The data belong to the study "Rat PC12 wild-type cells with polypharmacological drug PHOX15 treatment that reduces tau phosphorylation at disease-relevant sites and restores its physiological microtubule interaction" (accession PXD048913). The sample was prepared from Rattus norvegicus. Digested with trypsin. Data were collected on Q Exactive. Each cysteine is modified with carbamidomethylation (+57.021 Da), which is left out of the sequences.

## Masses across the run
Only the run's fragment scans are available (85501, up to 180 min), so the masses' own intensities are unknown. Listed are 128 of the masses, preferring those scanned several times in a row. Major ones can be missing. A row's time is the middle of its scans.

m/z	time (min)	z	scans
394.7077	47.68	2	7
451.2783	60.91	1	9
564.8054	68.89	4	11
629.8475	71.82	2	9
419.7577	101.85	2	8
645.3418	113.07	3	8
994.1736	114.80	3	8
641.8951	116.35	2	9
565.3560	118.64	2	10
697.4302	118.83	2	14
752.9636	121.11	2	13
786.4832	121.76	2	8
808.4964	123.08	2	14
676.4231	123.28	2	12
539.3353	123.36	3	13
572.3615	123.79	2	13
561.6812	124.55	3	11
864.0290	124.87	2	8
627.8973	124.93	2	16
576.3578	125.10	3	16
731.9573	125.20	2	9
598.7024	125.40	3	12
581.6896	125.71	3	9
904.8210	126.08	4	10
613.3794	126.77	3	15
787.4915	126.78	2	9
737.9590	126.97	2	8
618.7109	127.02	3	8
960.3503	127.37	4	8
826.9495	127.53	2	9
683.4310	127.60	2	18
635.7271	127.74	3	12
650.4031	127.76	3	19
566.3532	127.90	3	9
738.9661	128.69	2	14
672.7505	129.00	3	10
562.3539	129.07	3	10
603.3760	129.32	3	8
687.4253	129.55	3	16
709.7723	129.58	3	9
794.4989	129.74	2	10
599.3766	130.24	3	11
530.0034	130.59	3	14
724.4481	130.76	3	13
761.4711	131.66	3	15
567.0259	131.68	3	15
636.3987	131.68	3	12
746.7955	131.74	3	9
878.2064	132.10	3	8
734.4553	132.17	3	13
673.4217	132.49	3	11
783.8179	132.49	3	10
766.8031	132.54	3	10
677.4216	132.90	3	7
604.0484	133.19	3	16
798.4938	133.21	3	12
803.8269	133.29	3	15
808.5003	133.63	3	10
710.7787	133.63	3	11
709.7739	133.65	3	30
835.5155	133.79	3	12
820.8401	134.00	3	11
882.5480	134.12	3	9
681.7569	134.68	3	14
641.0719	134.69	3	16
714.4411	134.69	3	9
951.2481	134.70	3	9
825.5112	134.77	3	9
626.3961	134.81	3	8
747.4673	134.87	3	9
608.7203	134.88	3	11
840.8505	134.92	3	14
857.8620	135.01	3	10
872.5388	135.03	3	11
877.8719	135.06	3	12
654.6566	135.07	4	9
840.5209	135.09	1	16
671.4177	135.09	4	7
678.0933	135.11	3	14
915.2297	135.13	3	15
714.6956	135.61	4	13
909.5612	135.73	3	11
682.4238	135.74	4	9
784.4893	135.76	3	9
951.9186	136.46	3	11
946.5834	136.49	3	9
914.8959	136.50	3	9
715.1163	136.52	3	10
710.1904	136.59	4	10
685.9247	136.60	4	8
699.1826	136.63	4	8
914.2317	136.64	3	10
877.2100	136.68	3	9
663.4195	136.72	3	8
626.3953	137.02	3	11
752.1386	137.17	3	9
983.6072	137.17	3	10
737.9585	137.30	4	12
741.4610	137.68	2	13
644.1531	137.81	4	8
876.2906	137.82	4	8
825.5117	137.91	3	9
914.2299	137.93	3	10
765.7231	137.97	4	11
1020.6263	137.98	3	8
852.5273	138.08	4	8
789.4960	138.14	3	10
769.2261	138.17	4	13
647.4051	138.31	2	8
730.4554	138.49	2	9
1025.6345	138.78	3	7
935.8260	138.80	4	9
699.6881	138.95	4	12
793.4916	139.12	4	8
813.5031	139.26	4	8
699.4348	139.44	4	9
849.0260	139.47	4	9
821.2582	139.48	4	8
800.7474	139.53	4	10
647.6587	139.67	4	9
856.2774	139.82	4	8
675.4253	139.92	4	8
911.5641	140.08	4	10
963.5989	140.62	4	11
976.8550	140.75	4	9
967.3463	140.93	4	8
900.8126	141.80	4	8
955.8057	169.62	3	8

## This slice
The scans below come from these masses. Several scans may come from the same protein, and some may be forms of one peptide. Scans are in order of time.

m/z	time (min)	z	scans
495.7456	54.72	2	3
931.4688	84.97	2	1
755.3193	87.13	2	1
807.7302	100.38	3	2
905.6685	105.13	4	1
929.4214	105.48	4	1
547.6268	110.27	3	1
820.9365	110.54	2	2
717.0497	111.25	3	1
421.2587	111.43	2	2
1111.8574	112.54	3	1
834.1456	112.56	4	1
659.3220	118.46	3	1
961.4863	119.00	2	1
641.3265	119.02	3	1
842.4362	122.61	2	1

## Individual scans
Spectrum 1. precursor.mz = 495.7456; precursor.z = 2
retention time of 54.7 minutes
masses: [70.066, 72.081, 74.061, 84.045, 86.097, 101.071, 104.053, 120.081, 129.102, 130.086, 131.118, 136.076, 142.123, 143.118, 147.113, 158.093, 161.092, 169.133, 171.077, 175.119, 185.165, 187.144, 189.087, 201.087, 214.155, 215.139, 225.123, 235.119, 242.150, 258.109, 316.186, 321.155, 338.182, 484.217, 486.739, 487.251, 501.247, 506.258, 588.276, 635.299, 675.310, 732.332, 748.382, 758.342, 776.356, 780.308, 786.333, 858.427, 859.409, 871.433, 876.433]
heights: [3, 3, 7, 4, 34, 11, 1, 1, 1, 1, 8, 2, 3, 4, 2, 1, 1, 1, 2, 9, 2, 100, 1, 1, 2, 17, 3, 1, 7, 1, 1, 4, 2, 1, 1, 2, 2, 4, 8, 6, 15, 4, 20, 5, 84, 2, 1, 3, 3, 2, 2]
Best candidate: TITSSYYR (90%)
Marked peaks: 74.06 is a1, 86.10 is imm. L/I, 136.08 is imm. Y, 158.09 is y1-NH3, 161.09 is int(TS-CO), 171.08 is int(TS-H2O), 175.12 is y1, 187.14 is a2, 189.09 is int(TS), 215.14 is b2, 316.19 is b3, 321.16 is y2-NH3, 338.18 is y2, 484.22 is y3-NH3, 486.74 is parent-H2O 2+, 501.25 is y3, 588.28 is y4, 635.30 is b6-H2O, 675.31 is y5, 758.34 is y6-H2O, 776.36 is y6, 871.43 is y7-H2O

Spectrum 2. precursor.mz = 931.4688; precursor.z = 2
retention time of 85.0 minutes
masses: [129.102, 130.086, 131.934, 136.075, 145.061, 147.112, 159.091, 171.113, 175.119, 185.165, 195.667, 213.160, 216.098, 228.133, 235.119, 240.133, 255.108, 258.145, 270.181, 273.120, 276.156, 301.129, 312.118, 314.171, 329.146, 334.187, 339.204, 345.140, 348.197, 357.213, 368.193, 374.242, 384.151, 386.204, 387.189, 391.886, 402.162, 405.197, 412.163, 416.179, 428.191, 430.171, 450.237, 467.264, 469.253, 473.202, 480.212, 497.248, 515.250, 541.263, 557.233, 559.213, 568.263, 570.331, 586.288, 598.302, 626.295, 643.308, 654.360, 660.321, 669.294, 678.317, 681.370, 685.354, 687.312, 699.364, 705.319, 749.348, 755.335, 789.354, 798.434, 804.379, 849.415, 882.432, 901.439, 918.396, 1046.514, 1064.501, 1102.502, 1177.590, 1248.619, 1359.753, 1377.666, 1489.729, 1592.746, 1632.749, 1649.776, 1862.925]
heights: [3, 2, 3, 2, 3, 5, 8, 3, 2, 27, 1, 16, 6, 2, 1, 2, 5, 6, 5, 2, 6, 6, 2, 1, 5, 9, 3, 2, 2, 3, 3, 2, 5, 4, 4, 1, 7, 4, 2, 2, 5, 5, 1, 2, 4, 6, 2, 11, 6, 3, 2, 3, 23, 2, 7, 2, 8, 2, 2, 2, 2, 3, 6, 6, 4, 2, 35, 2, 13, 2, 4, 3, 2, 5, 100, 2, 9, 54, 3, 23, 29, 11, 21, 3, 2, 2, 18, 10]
Best candidate: VLGSQEALYPVHYEEK (99%)
Marked peaks: 129.10 is y1-H2O, 130.09 is y1-NH3, 136.08 is imm. Y, 145.06 is int(GS), 147.11 is y1, 171.11 is int(LG), 185.17 is a2, 213.16 is b2, 216.10 is int(SQ), 255.11 is int(GSQ-H2O), 258.15 is y2-H2O, 270.18 is b3, 273.12 is int(GSQ), 276.16 is y2, 301.13 is int(HY), 314.17 is int(EAL), 329.15 is int(QEA), 334.19 is int(PVH), 339.20 is b4-H2O, 345.14 is int(SQE), 357.21 is b4, 386.20 is int(LGSQ), 387.19 is y3-H2O, 402.16 is int(GSQE), 405.20 is y3, 412.16 is int(HYE-H2O), 416.18 is int(SQEA), 430.17 is int(HYE), 467.26 is b5-H2O, 497.25 is int(YPVH), 559.21 is int(HYEE), 568.26 is y4, 626.30 is int(PVHYE), 685.35 is b7, 687.31 is y5-H2O, 705.32 is y5, 755.34 is int(PVHYEE), 798.43 is b8, 804.38 is y6, 849.42 is b15-H2O 2+, 901.44 is y7, 1064.50 is y8, 1177.59 is y9, 1248.62 is y10, 1377.67 is y11, 1592.75 is y13, 1632.75 is y14-NH3, 1649.78 is y14

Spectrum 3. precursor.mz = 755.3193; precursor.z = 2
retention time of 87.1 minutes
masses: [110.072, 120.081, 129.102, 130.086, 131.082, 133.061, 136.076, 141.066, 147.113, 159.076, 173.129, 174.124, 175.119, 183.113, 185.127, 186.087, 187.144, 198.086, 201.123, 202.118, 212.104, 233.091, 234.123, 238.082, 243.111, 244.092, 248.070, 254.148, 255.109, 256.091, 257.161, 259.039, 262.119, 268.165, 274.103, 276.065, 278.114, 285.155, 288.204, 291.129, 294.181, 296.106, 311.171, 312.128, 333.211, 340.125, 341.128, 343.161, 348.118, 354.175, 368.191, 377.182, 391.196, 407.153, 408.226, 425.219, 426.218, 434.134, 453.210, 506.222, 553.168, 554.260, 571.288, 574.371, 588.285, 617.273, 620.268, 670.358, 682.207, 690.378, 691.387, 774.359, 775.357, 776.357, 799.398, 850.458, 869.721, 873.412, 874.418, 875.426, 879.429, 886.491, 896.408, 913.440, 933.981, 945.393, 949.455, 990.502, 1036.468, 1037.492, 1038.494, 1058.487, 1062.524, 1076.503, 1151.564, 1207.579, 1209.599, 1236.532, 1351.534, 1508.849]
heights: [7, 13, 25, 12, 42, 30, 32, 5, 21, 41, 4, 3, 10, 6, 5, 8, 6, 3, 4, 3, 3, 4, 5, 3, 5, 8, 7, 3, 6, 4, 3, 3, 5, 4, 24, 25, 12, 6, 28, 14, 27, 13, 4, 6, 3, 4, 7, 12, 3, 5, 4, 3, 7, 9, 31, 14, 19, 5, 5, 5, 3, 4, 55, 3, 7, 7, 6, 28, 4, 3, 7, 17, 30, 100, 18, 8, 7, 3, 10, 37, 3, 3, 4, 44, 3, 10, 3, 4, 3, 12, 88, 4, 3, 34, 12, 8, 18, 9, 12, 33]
Best candidate: SADCYNEVYNFK (99%)
Marked peaks: 120.08 is imm. F, 129.10 is y1-H2O, 130.09 is y1-NH3, 131.08 is a2, 136.08 is imm. Y, 141.07 is b2-H2O, 147.11 is y1, 159.08 is b2, 256.09 is b3-H2O, 274.10 is b3, 294.18 is y2, 343.16 is int(NEV), 377.18 is int(VYN), 391.20 is y3-NH3, 407.15 is int(YNE), 408.23 is y3, 434.13 is b4, 506.22 is int(YNEV), 553.17 is int(DCYN), 554.26 is y4-NH3, 571.29 is y4, 670.36 is y5, 799.40 is y6, 896.41 is y7-NH3, 913.44 is y7, 1058.49 is y8-H2O, 1076.50 is y8, 1236.53 is y9

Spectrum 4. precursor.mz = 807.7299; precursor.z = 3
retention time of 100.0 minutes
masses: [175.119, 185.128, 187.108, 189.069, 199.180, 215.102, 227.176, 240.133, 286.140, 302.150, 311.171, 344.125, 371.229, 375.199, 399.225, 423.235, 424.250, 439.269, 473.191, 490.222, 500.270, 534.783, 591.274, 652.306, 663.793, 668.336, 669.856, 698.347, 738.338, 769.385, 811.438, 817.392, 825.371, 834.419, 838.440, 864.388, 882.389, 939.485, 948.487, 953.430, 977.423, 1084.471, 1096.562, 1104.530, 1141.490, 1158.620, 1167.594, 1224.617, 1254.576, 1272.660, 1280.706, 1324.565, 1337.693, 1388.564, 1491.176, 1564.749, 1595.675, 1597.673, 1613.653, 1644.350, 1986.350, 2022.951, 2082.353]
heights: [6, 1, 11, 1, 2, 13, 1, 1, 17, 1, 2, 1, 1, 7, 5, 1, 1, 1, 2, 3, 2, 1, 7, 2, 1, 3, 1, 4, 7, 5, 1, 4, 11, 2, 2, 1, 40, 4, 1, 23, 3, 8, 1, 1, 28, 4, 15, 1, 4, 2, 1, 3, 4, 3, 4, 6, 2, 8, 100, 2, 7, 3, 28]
Best candidate: DVAITNDKPAAAIGMAGSFTDAER (99%)
Marked peaks: 175.12 is y1, 185.13 is int(AI), 187.11 is a2, 189.07 is int(GM), 215.10 is b2, 240.13 is int(PAA), 286.14 is b3, 302.15 is int(IGM), 311.17 is int(PAAA), 371.23 is a4, 375.20 is y3, 399.23 is b4, 473.19 is y4-NH3, 490.22 is y4, 500.27 is b5, 591.27 is y5, 738.34 is y6, 769.39 is y23 3+, 825.37 is y7, 864.39 is y8-H2O, 882.39 is y8, 953.43 is y9, 1084.47 is y10, 1096.56 is b11, 1141.49 is y11, 1167.59 is b12, 1254.58 is y12, 1337.69 is b14, 1564.75 is y16, 2022.95 is y20

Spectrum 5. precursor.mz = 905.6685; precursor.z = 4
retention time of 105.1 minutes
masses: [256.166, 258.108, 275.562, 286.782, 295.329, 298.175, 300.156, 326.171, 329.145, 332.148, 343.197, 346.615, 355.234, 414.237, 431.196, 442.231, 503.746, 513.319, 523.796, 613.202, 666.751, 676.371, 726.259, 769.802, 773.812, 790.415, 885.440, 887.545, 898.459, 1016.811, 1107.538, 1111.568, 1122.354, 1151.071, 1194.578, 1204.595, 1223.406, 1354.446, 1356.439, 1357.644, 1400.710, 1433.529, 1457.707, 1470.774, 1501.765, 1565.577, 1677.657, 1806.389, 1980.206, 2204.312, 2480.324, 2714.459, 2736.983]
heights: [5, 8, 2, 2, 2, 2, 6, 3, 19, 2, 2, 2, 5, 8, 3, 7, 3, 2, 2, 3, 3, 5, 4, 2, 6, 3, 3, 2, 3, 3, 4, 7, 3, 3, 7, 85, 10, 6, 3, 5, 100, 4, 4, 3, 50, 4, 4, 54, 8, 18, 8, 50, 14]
Best candidate: AAADLMTYCDAHACEDPLITPVPTSENPFREK (90%)
Marked peaks: 258.11 is int(AAD), 298.18 is int(TPV), 300.16 is int(ADL), 326.17 is int(DPL), 329.15 is b4, 431.20 is int(ADLM), 442.23 is b5, 503.75 is y8 2+, 676.37 is y5, 790.42 is y6, 1107.54 is y9, 1204.60 is y10, 1400.71 is y12, 1501.77 is y13

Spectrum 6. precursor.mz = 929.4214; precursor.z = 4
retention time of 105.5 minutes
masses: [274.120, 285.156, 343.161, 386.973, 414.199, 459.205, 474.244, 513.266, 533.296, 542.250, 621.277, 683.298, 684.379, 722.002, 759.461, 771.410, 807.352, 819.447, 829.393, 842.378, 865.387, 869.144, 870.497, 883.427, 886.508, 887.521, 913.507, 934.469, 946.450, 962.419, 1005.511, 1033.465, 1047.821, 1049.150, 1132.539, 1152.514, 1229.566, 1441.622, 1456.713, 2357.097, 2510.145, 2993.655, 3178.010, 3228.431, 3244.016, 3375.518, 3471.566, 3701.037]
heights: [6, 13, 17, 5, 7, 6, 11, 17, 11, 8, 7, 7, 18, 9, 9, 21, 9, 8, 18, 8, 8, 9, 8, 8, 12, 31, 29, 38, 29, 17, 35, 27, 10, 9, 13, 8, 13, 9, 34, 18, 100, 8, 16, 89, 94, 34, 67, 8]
Best candidate: AATPFSGSWYHPSYPSSYAGAWNSHAYSPLGGGAGR (90%)
Marked peaks: 285.16 is int(LGGG), 474.24 is y6, 684.38 is y8, 771.41 is y9, 829.39 is y17 2+, 934.47 is y10, 946.45 is y19 2+, 1005.51 is y11, 1033.47 is y21 2+, 2510.15 is y25, 3471.57 is y33

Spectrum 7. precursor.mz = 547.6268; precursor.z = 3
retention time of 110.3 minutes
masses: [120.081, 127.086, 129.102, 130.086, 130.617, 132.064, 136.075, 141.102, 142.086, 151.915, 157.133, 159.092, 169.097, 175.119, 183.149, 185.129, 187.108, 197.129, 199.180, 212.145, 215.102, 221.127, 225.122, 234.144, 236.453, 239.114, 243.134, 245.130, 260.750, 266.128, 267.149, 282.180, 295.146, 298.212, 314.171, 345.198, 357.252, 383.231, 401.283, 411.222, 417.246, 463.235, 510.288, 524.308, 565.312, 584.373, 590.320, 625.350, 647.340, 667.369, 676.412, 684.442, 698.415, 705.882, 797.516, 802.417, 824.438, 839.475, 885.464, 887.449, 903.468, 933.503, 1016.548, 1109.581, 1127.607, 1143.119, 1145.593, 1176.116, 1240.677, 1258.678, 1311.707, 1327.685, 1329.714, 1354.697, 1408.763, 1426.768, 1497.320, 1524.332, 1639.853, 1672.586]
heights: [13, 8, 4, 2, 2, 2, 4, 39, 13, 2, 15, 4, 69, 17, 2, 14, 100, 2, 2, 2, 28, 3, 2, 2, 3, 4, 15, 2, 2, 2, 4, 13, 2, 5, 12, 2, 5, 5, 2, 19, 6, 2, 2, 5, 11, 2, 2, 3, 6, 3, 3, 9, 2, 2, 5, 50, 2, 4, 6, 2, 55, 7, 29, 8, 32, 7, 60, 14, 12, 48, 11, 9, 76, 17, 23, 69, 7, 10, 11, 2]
Best candidate: DVPAIEITHTFLER (99%)
Marked peaks: 120.08 is imm. F, 141.10 is int(PA-CO), 157.13 is int(AI-CO), 169.10 is int(PA), 175.12 is y1, 185.13 is int(AI), 187.11 is a2, 197.13 is int(VP), 215.10 is b2, 225.12 is int(IE-H2O), 239.11 is int(TH), 243.13 is int(IE), 282.18 is int(PAI), 314.17 is int(AIE), 411.22 is int(PAIE), 417.25 is y3, 524.31 is int(PAIEI), 802.42 is y6, 885.46 is y7-H2O, 903.47 is y7, 1016.55 is y8, 1145.59 is y9, 1240.68 is y10-H2O, 1258.68 is y10, 1311.71 is y11-H2O, 1329.71 is y11, 1408.76 is y12-H2O, 1426.77 is y12

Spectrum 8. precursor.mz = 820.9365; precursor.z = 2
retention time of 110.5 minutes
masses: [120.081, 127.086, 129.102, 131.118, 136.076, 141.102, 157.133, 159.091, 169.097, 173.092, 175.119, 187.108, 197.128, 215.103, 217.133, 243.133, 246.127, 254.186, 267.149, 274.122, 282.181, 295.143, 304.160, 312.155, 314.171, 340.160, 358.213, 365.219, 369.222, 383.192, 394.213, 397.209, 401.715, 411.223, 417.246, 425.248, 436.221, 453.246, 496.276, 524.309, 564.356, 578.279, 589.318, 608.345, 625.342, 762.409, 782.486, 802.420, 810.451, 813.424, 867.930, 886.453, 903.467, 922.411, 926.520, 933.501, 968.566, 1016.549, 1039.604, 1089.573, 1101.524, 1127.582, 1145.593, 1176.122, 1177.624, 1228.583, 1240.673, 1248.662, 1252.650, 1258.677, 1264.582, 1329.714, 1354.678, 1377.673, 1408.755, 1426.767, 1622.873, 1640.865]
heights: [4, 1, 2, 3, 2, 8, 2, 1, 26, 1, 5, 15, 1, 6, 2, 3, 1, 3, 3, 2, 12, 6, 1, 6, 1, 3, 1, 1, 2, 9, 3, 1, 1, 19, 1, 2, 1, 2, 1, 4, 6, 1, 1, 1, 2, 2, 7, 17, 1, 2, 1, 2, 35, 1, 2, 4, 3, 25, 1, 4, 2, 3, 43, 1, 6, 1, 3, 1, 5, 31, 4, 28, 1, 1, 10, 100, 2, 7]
Same neutral mass as scan 7, in a different charge state and at about the same time. The peaks in common include that scan's y3, y6, y7, y8, y9, y10, y11 and y12.
Best candidate: DVPAIEITHTFLER (99%)
Marked peaks: 120.08 is imm. F, 141.10 is int(PA-CO), 169.10 is int(PA), 175.12 is y1, 187.11 is a2, 197.13 is int(VP), 215.10 is b2, 243.13 is int(IE), 282.18 is int(PAI), 304.16 is y2, 312.16 is b3, 314.17 is int(AIE), 340.16 is int(THT), 383.19 is b4, 411.22 is int(PAIE), 417.25 is y3, 453.25 is int(ITHT), 496.28 is b5, 524.31 is int(PAIEI), 802.42 is y6, 903.47 is y7, 1016.55 is y8, 1127.58 is y9-H2O, 1145.59 is y9, 1240.67 is y10-H2O, 1258.68 is y10, 1329.71 is y11, 1408.76 is y12-H2O, 1426.77 is y12, 1640.87 is parent

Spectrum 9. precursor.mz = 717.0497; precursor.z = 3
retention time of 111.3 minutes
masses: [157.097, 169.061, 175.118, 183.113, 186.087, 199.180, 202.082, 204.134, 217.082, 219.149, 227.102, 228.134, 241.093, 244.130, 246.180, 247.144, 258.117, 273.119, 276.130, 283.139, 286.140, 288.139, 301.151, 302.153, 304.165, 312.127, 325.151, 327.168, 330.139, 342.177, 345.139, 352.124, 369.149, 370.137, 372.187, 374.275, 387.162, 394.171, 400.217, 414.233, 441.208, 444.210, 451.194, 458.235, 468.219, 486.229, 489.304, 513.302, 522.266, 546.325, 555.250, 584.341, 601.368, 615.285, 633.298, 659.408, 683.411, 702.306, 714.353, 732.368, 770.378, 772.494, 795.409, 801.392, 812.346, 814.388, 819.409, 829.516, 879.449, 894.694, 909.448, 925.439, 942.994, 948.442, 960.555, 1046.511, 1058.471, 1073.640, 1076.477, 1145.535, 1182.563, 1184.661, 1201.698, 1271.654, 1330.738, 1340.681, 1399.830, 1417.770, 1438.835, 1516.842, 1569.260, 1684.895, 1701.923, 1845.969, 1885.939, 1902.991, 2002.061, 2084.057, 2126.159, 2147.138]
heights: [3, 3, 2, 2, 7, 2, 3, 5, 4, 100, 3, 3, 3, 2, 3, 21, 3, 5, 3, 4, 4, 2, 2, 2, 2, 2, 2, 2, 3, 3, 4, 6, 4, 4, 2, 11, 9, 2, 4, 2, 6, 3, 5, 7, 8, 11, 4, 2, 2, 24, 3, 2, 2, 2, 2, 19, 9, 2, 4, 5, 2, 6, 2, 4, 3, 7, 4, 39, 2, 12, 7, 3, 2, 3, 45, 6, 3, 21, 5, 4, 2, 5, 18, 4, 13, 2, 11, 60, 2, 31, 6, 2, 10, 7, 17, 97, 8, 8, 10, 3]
Best candidate: FVGGSGQVSEQIMGLLGDKVK (99%)
Marked peaks: 157.10 is int(VG), 186.09 is int(GQ), 202.08 is int(GGS), 217.08 is int(SE), 219.15 is a2, 228.13 is int(QV), 244.13 is int(DK), 246.18 is y2, 247.14 is b2, 273.12 is int(SGQ), 286.14 is int(LGD), 301.15 is int(GDK), 302.15 is int(IMG), 304.17 is b3, 330.14 is int(GSGQ), 345.14 is int(SEQ), 372.19 is int(SGQV), 374.28 is y3, 400.22 is int(GDKV), 414.23 is int(LGDK), 444.21 is int(QVSE), 489.30 is y4, 546.33 is y5, 615.29 is b7-H2O, 633.30 is b7, 659.41 is y6, 714.35 is b8-H2O, 732.37 is b8, 772.49 is y7, 801.39 is b9-H2O, 829.52 is y8, 942.99 is y19-H2O 2+, 948.44 is b10, 960.56 is y9, 1073.64 is y10, 1184.66 is y11-NH3, 1201.70 is y11, 1330.74 is y12, 1417.77 is y13, 1516.84 is y14, 1684.90 is y16-NH3, 1701.92 is y16, 1845.97 is y18, 1885.94 is b19-H2O, 1902.99 is y19, 2002.06 is y20

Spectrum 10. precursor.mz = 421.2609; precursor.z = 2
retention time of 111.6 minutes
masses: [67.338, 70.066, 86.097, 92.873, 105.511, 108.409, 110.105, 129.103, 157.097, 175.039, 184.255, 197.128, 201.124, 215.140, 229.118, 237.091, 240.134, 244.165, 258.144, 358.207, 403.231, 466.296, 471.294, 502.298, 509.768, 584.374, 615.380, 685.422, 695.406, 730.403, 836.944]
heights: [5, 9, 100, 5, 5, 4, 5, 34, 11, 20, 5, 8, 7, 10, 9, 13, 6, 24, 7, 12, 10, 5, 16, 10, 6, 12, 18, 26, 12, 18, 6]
Best candidate: KELLPNK (95%)
Marked peaks: 70.07 is imm. P, 86.10 is imm. L/I, 129.10 is y1-H2O, 240.13 is b2-H2O, 258.14 is b2, 358.21 is y3, 466.30 is b4-H2O, 471.29 is y4, 584.37 is y5, 695.41 is b6

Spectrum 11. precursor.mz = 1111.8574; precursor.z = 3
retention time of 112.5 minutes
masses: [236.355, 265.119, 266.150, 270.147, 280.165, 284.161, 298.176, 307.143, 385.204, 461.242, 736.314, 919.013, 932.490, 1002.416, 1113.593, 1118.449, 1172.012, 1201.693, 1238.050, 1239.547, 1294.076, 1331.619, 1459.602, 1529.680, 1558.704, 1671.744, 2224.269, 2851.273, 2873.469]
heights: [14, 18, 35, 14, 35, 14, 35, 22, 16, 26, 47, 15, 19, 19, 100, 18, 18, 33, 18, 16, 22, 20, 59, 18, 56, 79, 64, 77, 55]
Best candidate: LSSPVTYIDQTDDNIIVETLNHEHYECK (60%)
Marked peaks: 266.15 is int(SPV-H2O), 270.15 is b3-H2O, 280.17 is int(PVT-H2O), 284.16 is int(SPV), 298.18 is int(PVT), 307.14 is y2, 385.20 is b4, 461.24 is int(PVTY), 736.31 is y5, 1002.42 is y7, 1459.60 is y11, 1558.70 is y12

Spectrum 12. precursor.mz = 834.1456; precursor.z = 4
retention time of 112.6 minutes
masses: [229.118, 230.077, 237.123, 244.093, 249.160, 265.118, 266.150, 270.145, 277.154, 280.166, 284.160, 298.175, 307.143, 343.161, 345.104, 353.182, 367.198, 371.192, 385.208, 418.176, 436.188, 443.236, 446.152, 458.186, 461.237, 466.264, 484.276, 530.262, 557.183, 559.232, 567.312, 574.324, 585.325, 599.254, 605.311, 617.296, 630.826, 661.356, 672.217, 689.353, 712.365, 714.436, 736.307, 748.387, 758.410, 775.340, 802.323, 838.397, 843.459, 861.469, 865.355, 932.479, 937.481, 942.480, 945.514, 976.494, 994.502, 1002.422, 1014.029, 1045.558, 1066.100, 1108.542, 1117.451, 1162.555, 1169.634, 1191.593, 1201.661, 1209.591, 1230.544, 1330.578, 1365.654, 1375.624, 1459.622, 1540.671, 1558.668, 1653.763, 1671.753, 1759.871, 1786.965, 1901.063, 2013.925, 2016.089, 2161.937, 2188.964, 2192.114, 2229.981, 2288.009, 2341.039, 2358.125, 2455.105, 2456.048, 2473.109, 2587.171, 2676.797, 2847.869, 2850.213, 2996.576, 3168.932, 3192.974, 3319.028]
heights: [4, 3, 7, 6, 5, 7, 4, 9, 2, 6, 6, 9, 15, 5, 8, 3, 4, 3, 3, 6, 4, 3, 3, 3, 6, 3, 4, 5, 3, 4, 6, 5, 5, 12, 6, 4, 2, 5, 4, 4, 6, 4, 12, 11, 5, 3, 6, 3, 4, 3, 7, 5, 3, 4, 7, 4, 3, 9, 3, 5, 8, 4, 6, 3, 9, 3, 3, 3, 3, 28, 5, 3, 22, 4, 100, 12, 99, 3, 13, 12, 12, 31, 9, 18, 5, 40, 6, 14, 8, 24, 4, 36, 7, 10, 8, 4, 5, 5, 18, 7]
Best candidate: LSSPVTYIDQTDDNIIVETLNHEHYECK (98%)
Marked peaks: 229.12 is int(ID), 230.08 is int(DN), 237.12 is int(TY-CO), 244.09 is int(DQ), 249.16 is int(YI-CO), 265.12 is int(TY), 266.15 is int(SPV-H2O), 270.15 is b3-H2O, 277.15 is int(YI), 280.17 is int(PVT-H2O), 284.16 is int(SPV), 298.18 is int(PVT), 307.14 is y2, 343.16 is int(DNI), 345.10 is int(DDN), 367.20 is b4-H2O, 371.19 is int(SSPV), 385.21 is b4, 418.18 is y3-H2O, 436.19 is y3, 446.15 is int(TDDN), 458.19 is int(DDNI), 461.24 is int(PVTY), 466.26 is b5-H2O, 484.28 is b5, 567.31 is b6-H2O, 574.32 is int(PVTYI), 585.33 is b6, 599.25 is y4, 689.35 is int(PVTYID), 736.31 is y5, 748.39 is b7, 843.46 is b8-H2O, 861.47 is b8, 865.36 is y6, 976.49 is b9, 1002.42 is y7, 1330.58 is y10, 1459.62 is y11, 1540.67 is y12-H2O, 1558.67 is y12, 1653.76 is y13-H2O, 1671.75 is y13, 2013.93 is y16, 2229.98 is y18, 2341.04 is y19-NH3, 2455.11 is y20-H2O, 2456.05 is y20-NH3, 2473.11 is y20

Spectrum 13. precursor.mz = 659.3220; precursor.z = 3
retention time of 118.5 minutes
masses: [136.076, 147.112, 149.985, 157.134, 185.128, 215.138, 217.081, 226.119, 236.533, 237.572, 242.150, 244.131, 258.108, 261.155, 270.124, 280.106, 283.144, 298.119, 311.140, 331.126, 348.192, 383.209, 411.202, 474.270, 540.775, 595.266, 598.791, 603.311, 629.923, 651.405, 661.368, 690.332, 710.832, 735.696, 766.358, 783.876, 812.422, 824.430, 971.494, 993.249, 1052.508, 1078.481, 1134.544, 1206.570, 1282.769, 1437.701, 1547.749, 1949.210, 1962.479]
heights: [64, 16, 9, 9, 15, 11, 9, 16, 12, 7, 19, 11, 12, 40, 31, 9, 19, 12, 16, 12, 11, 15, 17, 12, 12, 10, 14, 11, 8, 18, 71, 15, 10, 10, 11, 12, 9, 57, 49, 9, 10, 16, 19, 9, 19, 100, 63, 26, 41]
Best candidate: (pyro)-QWLQEIDRYASENVNK (99%)
Marked peaks: 136.08 is imm. Y, 147.11 is y1, 217.08 is int(SE), 242.15 is int(LQ), 244.13 is y2-NH3, 258.11 is int(QE), 261.16 is y2, 270.12 is a2, 280.11 is b2-H2O, 298.12 is b2, 331.13 is int(SEN), 383.21 is a3, 411.20 is b3, 474.27 is y4, 540.78 is y9 2+, 603.31 is y5, 690.33 is y6, 710.83 is y12-NH3 2+, 1052.51 is b8, 1437.70 is y12, 1547.75 is y13-H2O

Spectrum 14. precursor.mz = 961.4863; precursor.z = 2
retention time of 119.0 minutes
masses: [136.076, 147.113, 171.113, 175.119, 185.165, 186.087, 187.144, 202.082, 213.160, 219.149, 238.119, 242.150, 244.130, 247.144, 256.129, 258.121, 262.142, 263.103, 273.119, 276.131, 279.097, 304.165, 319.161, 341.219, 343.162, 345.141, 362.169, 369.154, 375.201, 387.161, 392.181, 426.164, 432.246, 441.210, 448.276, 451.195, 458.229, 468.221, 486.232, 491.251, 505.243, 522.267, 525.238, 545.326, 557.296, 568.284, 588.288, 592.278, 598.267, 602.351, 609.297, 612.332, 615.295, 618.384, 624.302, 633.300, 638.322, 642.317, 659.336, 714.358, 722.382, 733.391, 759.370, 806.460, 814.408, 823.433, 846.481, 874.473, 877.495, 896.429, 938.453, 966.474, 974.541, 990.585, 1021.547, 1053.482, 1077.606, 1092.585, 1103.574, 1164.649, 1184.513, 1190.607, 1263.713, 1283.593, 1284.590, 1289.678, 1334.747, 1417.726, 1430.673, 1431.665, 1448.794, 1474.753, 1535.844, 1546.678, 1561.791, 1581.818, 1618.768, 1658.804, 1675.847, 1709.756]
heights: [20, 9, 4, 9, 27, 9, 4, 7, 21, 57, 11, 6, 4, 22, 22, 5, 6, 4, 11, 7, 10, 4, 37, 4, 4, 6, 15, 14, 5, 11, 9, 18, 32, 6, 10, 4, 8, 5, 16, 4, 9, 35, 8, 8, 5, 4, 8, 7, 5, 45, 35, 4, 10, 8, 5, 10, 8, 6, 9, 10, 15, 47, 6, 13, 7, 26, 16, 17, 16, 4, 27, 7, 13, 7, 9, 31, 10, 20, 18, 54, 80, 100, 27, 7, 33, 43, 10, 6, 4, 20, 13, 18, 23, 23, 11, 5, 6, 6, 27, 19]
Against scan 9, this peptide measures about 227.17 Da lighter. Shared peaks include scan 9's b2, b3 and b7. Shifted by that mass: that scan's y4 to 262.14 (y2 here), y5 to 319.16 (y3 here), y6 to 432.25 (y4 here), y7 to 545.33 (y5 here), y8 to 602.35 (y6 here).
Best candidate: FVGGSGQVSEQIMGLLGDK (99%)
Marked peaks: 147.11 is y1, 202.08 is int(GGS), 219.15 is a2, 244.13 is y2-H2O, 247.14 is b2, 262.14 is y2, 273.12 is int(SGQ), 304.17 is b3, 319.16 is y3, 341.22 is int(GLLG), 345.14 is int(SEQ), 432.25 is y4, 505.24 is b6, 545.33 is y5, 602.35 is y6, 615.30 is b7-H2O, 633.30 is b7, 714.36 is b8-H2O, 733.39 is y7, 846.48 is y8, 974.54 is y9, 1103.57 is y10, 1190.61 is y11, 1289.68 is y12, 1417.73 is y13, 1474.75 is y14, 1561.79 is y15, 1658.80 is y17-NH3, 1675.85 is y17
Looks chimeric with: VLYDFVMDDTISPYSR [z=2] - 175.12 is y1, 213.16 is b2, 491.25 is b4, 522.27 is y4, 609.30 is y5, 638.32 is b5, 722.38 is y6, 823.43 is y7, 938.45 is y8, 1053.48 is y9, 1283.59 is y11

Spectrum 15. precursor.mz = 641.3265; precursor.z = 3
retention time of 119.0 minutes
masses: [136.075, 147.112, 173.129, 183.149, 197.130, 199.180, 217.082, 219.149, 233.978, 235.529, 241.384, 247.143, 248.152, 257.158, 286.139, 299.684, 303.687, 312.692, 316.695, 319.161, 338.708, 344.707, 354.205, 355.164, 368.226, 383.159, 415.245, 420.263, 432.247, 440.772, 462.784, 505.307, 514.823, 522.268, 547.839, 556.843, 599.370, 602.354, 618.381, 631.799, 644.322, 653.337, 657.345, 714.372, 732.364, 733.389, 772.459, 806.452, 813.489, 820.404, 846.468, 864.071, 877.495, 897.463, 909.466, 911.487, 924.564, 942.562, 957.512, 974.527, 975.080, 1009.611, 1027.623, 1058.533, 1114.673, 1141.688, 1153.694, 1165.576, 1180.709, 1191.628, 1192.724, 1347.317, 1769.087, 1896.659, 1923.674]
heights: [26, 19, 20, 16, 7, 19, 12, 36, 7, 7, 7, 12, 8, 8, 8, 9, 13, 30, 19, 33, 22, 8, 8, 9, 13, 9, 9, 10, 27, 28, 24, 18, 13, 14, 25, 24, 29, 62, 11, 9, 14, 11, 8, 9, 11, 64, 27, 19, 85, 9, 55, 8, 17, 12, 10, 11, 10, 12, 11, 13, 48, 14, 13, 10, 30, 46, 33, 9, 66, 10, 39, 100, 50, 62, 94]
The same neutral mass as scan 14, at another charge and at about the same time. Shared peaks include scan 14's b2, y1, y3, y4, y6, y7, y8 and y9.
Best candidate: FVGGSGQVSEQIMGLLGDK (99%)
Marked peaks: 147.11 is y1, 219.15 is a2, 247.14 is b2, 319.16 is y3, 432.25 is y4, 602.35 is y6, 732.36 is b8, 733.39 is y7, 846.47 is y8, 957.51 is y9-NH3, 974.53 is y9

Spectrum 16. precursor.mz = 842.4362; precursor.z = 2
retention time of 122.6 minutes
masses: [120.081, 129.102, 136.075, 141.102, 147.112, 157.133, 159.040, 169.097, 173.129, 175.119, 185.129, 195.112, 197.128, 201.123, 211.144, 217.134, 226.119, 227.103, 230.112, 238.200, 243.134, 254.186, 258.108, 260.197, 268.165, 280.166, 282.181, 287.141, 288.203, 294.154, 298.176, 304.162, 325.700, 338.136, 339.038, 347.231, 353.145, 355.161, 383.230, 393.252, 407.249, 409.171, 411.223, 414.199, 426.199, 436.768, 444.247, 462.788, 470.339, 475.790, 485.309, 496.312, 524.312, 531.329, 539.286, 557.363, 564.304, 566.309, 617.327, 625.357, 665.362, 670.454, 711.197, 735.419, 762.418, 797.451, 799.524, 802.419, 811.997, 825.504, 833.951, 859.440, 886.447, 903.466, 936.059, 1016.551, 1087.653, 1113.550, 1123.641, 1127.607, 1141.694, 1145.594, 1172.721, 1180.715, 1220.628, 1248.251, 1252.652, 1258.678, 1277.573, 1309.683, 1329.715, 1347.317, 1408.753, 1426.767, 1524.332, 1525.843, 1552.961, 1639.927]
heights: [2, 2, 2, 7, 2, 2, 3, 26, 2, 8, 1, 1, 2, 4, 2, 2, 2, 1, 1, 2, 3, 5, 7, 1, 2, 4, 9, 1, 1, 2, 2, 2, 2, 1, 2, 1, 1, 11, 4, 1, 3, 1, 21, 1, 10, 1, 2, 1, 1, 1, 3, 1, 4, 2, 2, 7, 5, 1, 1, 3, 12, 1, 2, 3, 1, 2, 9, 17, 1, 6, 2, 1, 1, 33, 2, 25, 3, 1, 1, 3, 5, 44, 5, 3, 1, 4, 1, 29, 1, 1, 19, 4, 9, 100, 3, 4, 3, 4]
Against scan 7, this peptide measures about 43.00 Da heavier. Recurring here: that scan's y1, y6, y7, y8, y9, y10, y11 and y12. Moved by the same mass: scan 7's b2 to 258.11.
Best candidate: (carb)-DVPAIEITHTFLER (90%)
Marked peaks: 120.08 is imm. F, 141.10 is int(PA-CO), 157.13 is int(AI-CO), 159.04 is b1, 169.10 is int(PA), 175.12 is y1, 185.13 is int(AI), 197.13 is int(VP), 230.11 is a2, 243.13 is int(IE), 258.11 is b2, 268.17 is int(VPA), 282.18 is int(PAI), 304.16 is y2, 355.16 is b3, 411.22 is int(PAIE), 426.20 is b4, 539.29 is b5, 625.36 is int(PAIEIT), 665.36 is y5, 802.42 is y6, 886.45 is y7-NH3, 903.47 is y7, 1016.55 is y8, 1145.59 is y9, 1258.68 is y10, 1329.72 is y11, 1408.75 is y12-H2O, 1426.77 is y12, 1525.84 is y13

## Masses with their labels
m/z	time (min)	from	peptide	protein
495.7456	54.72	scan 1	TITSSYYR	Rab1A
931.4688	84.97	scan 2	VLGSQEALYPVHYEEK	Maoa
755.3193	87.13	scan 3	SADCYNEVYNFK	Tmem87a
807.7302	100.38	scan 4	DVAITNDKPAAAIGMAGSFTDAER	Kif5b
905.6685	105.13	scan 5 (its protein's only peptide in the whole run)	AAADLMTYCDAHACEDPLITPVPTSENPFREK	Gng3 (rests on one peptide)
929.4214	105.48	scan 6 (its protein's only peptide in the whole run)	AATPFSGSWYHPSYPSSYAGAWNSHAYSPLGGGAGR	Saraf (rests on one peptide)
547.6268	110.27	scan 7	DVPAIEITHTFLER	Maoa
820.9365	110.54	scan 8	DVPAIEITHTFLER	Maoa
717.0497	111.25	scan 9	FVGGSGQVSEQIMGLLGDKVK	Maoa
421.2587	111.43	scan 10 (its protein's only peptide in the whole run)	KELLPNK	Rere (rests on one peptide)
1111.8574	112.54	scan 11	LSSPVTYIDQTDDNIIVETLNHEHYECK (uncertain)	Maoa, if the peptide is right
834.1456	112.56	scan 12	LSSPVTYIDQTDDNIIVETLNHEHYECK	Maoa
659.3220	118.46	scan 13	(pyro)-QWLQEIDRYASENVNK	Rab1A (or a close relative)
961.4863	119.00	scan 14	FVGGSGQVSEQIMGLLGDK	Maoa
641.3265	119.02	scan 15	FVGGSGQVSEQIMGLLGDK	Maoa
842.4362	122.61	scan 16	(carb)-DVPAIEITHTFLER	Maoa

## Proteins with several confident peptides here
- Scans 1 and 13: 2 peptides of Ras-related protein Rab-1A (Rab1A, Q6NYB7). These scans cover residues 75-82 and 104-119 of its 205 residues. 1 of the peptides could also come from a close relative.
- Scans 2, 7, 8, 9, 12, 14, 15 and 16: 5 peptides of Amine oxidase [flavin-containing] A (Maoa, P21396). These scans cover residues 219-267, 380-395 and 480-493 of its 526 residues. Scan 11 may belong here too.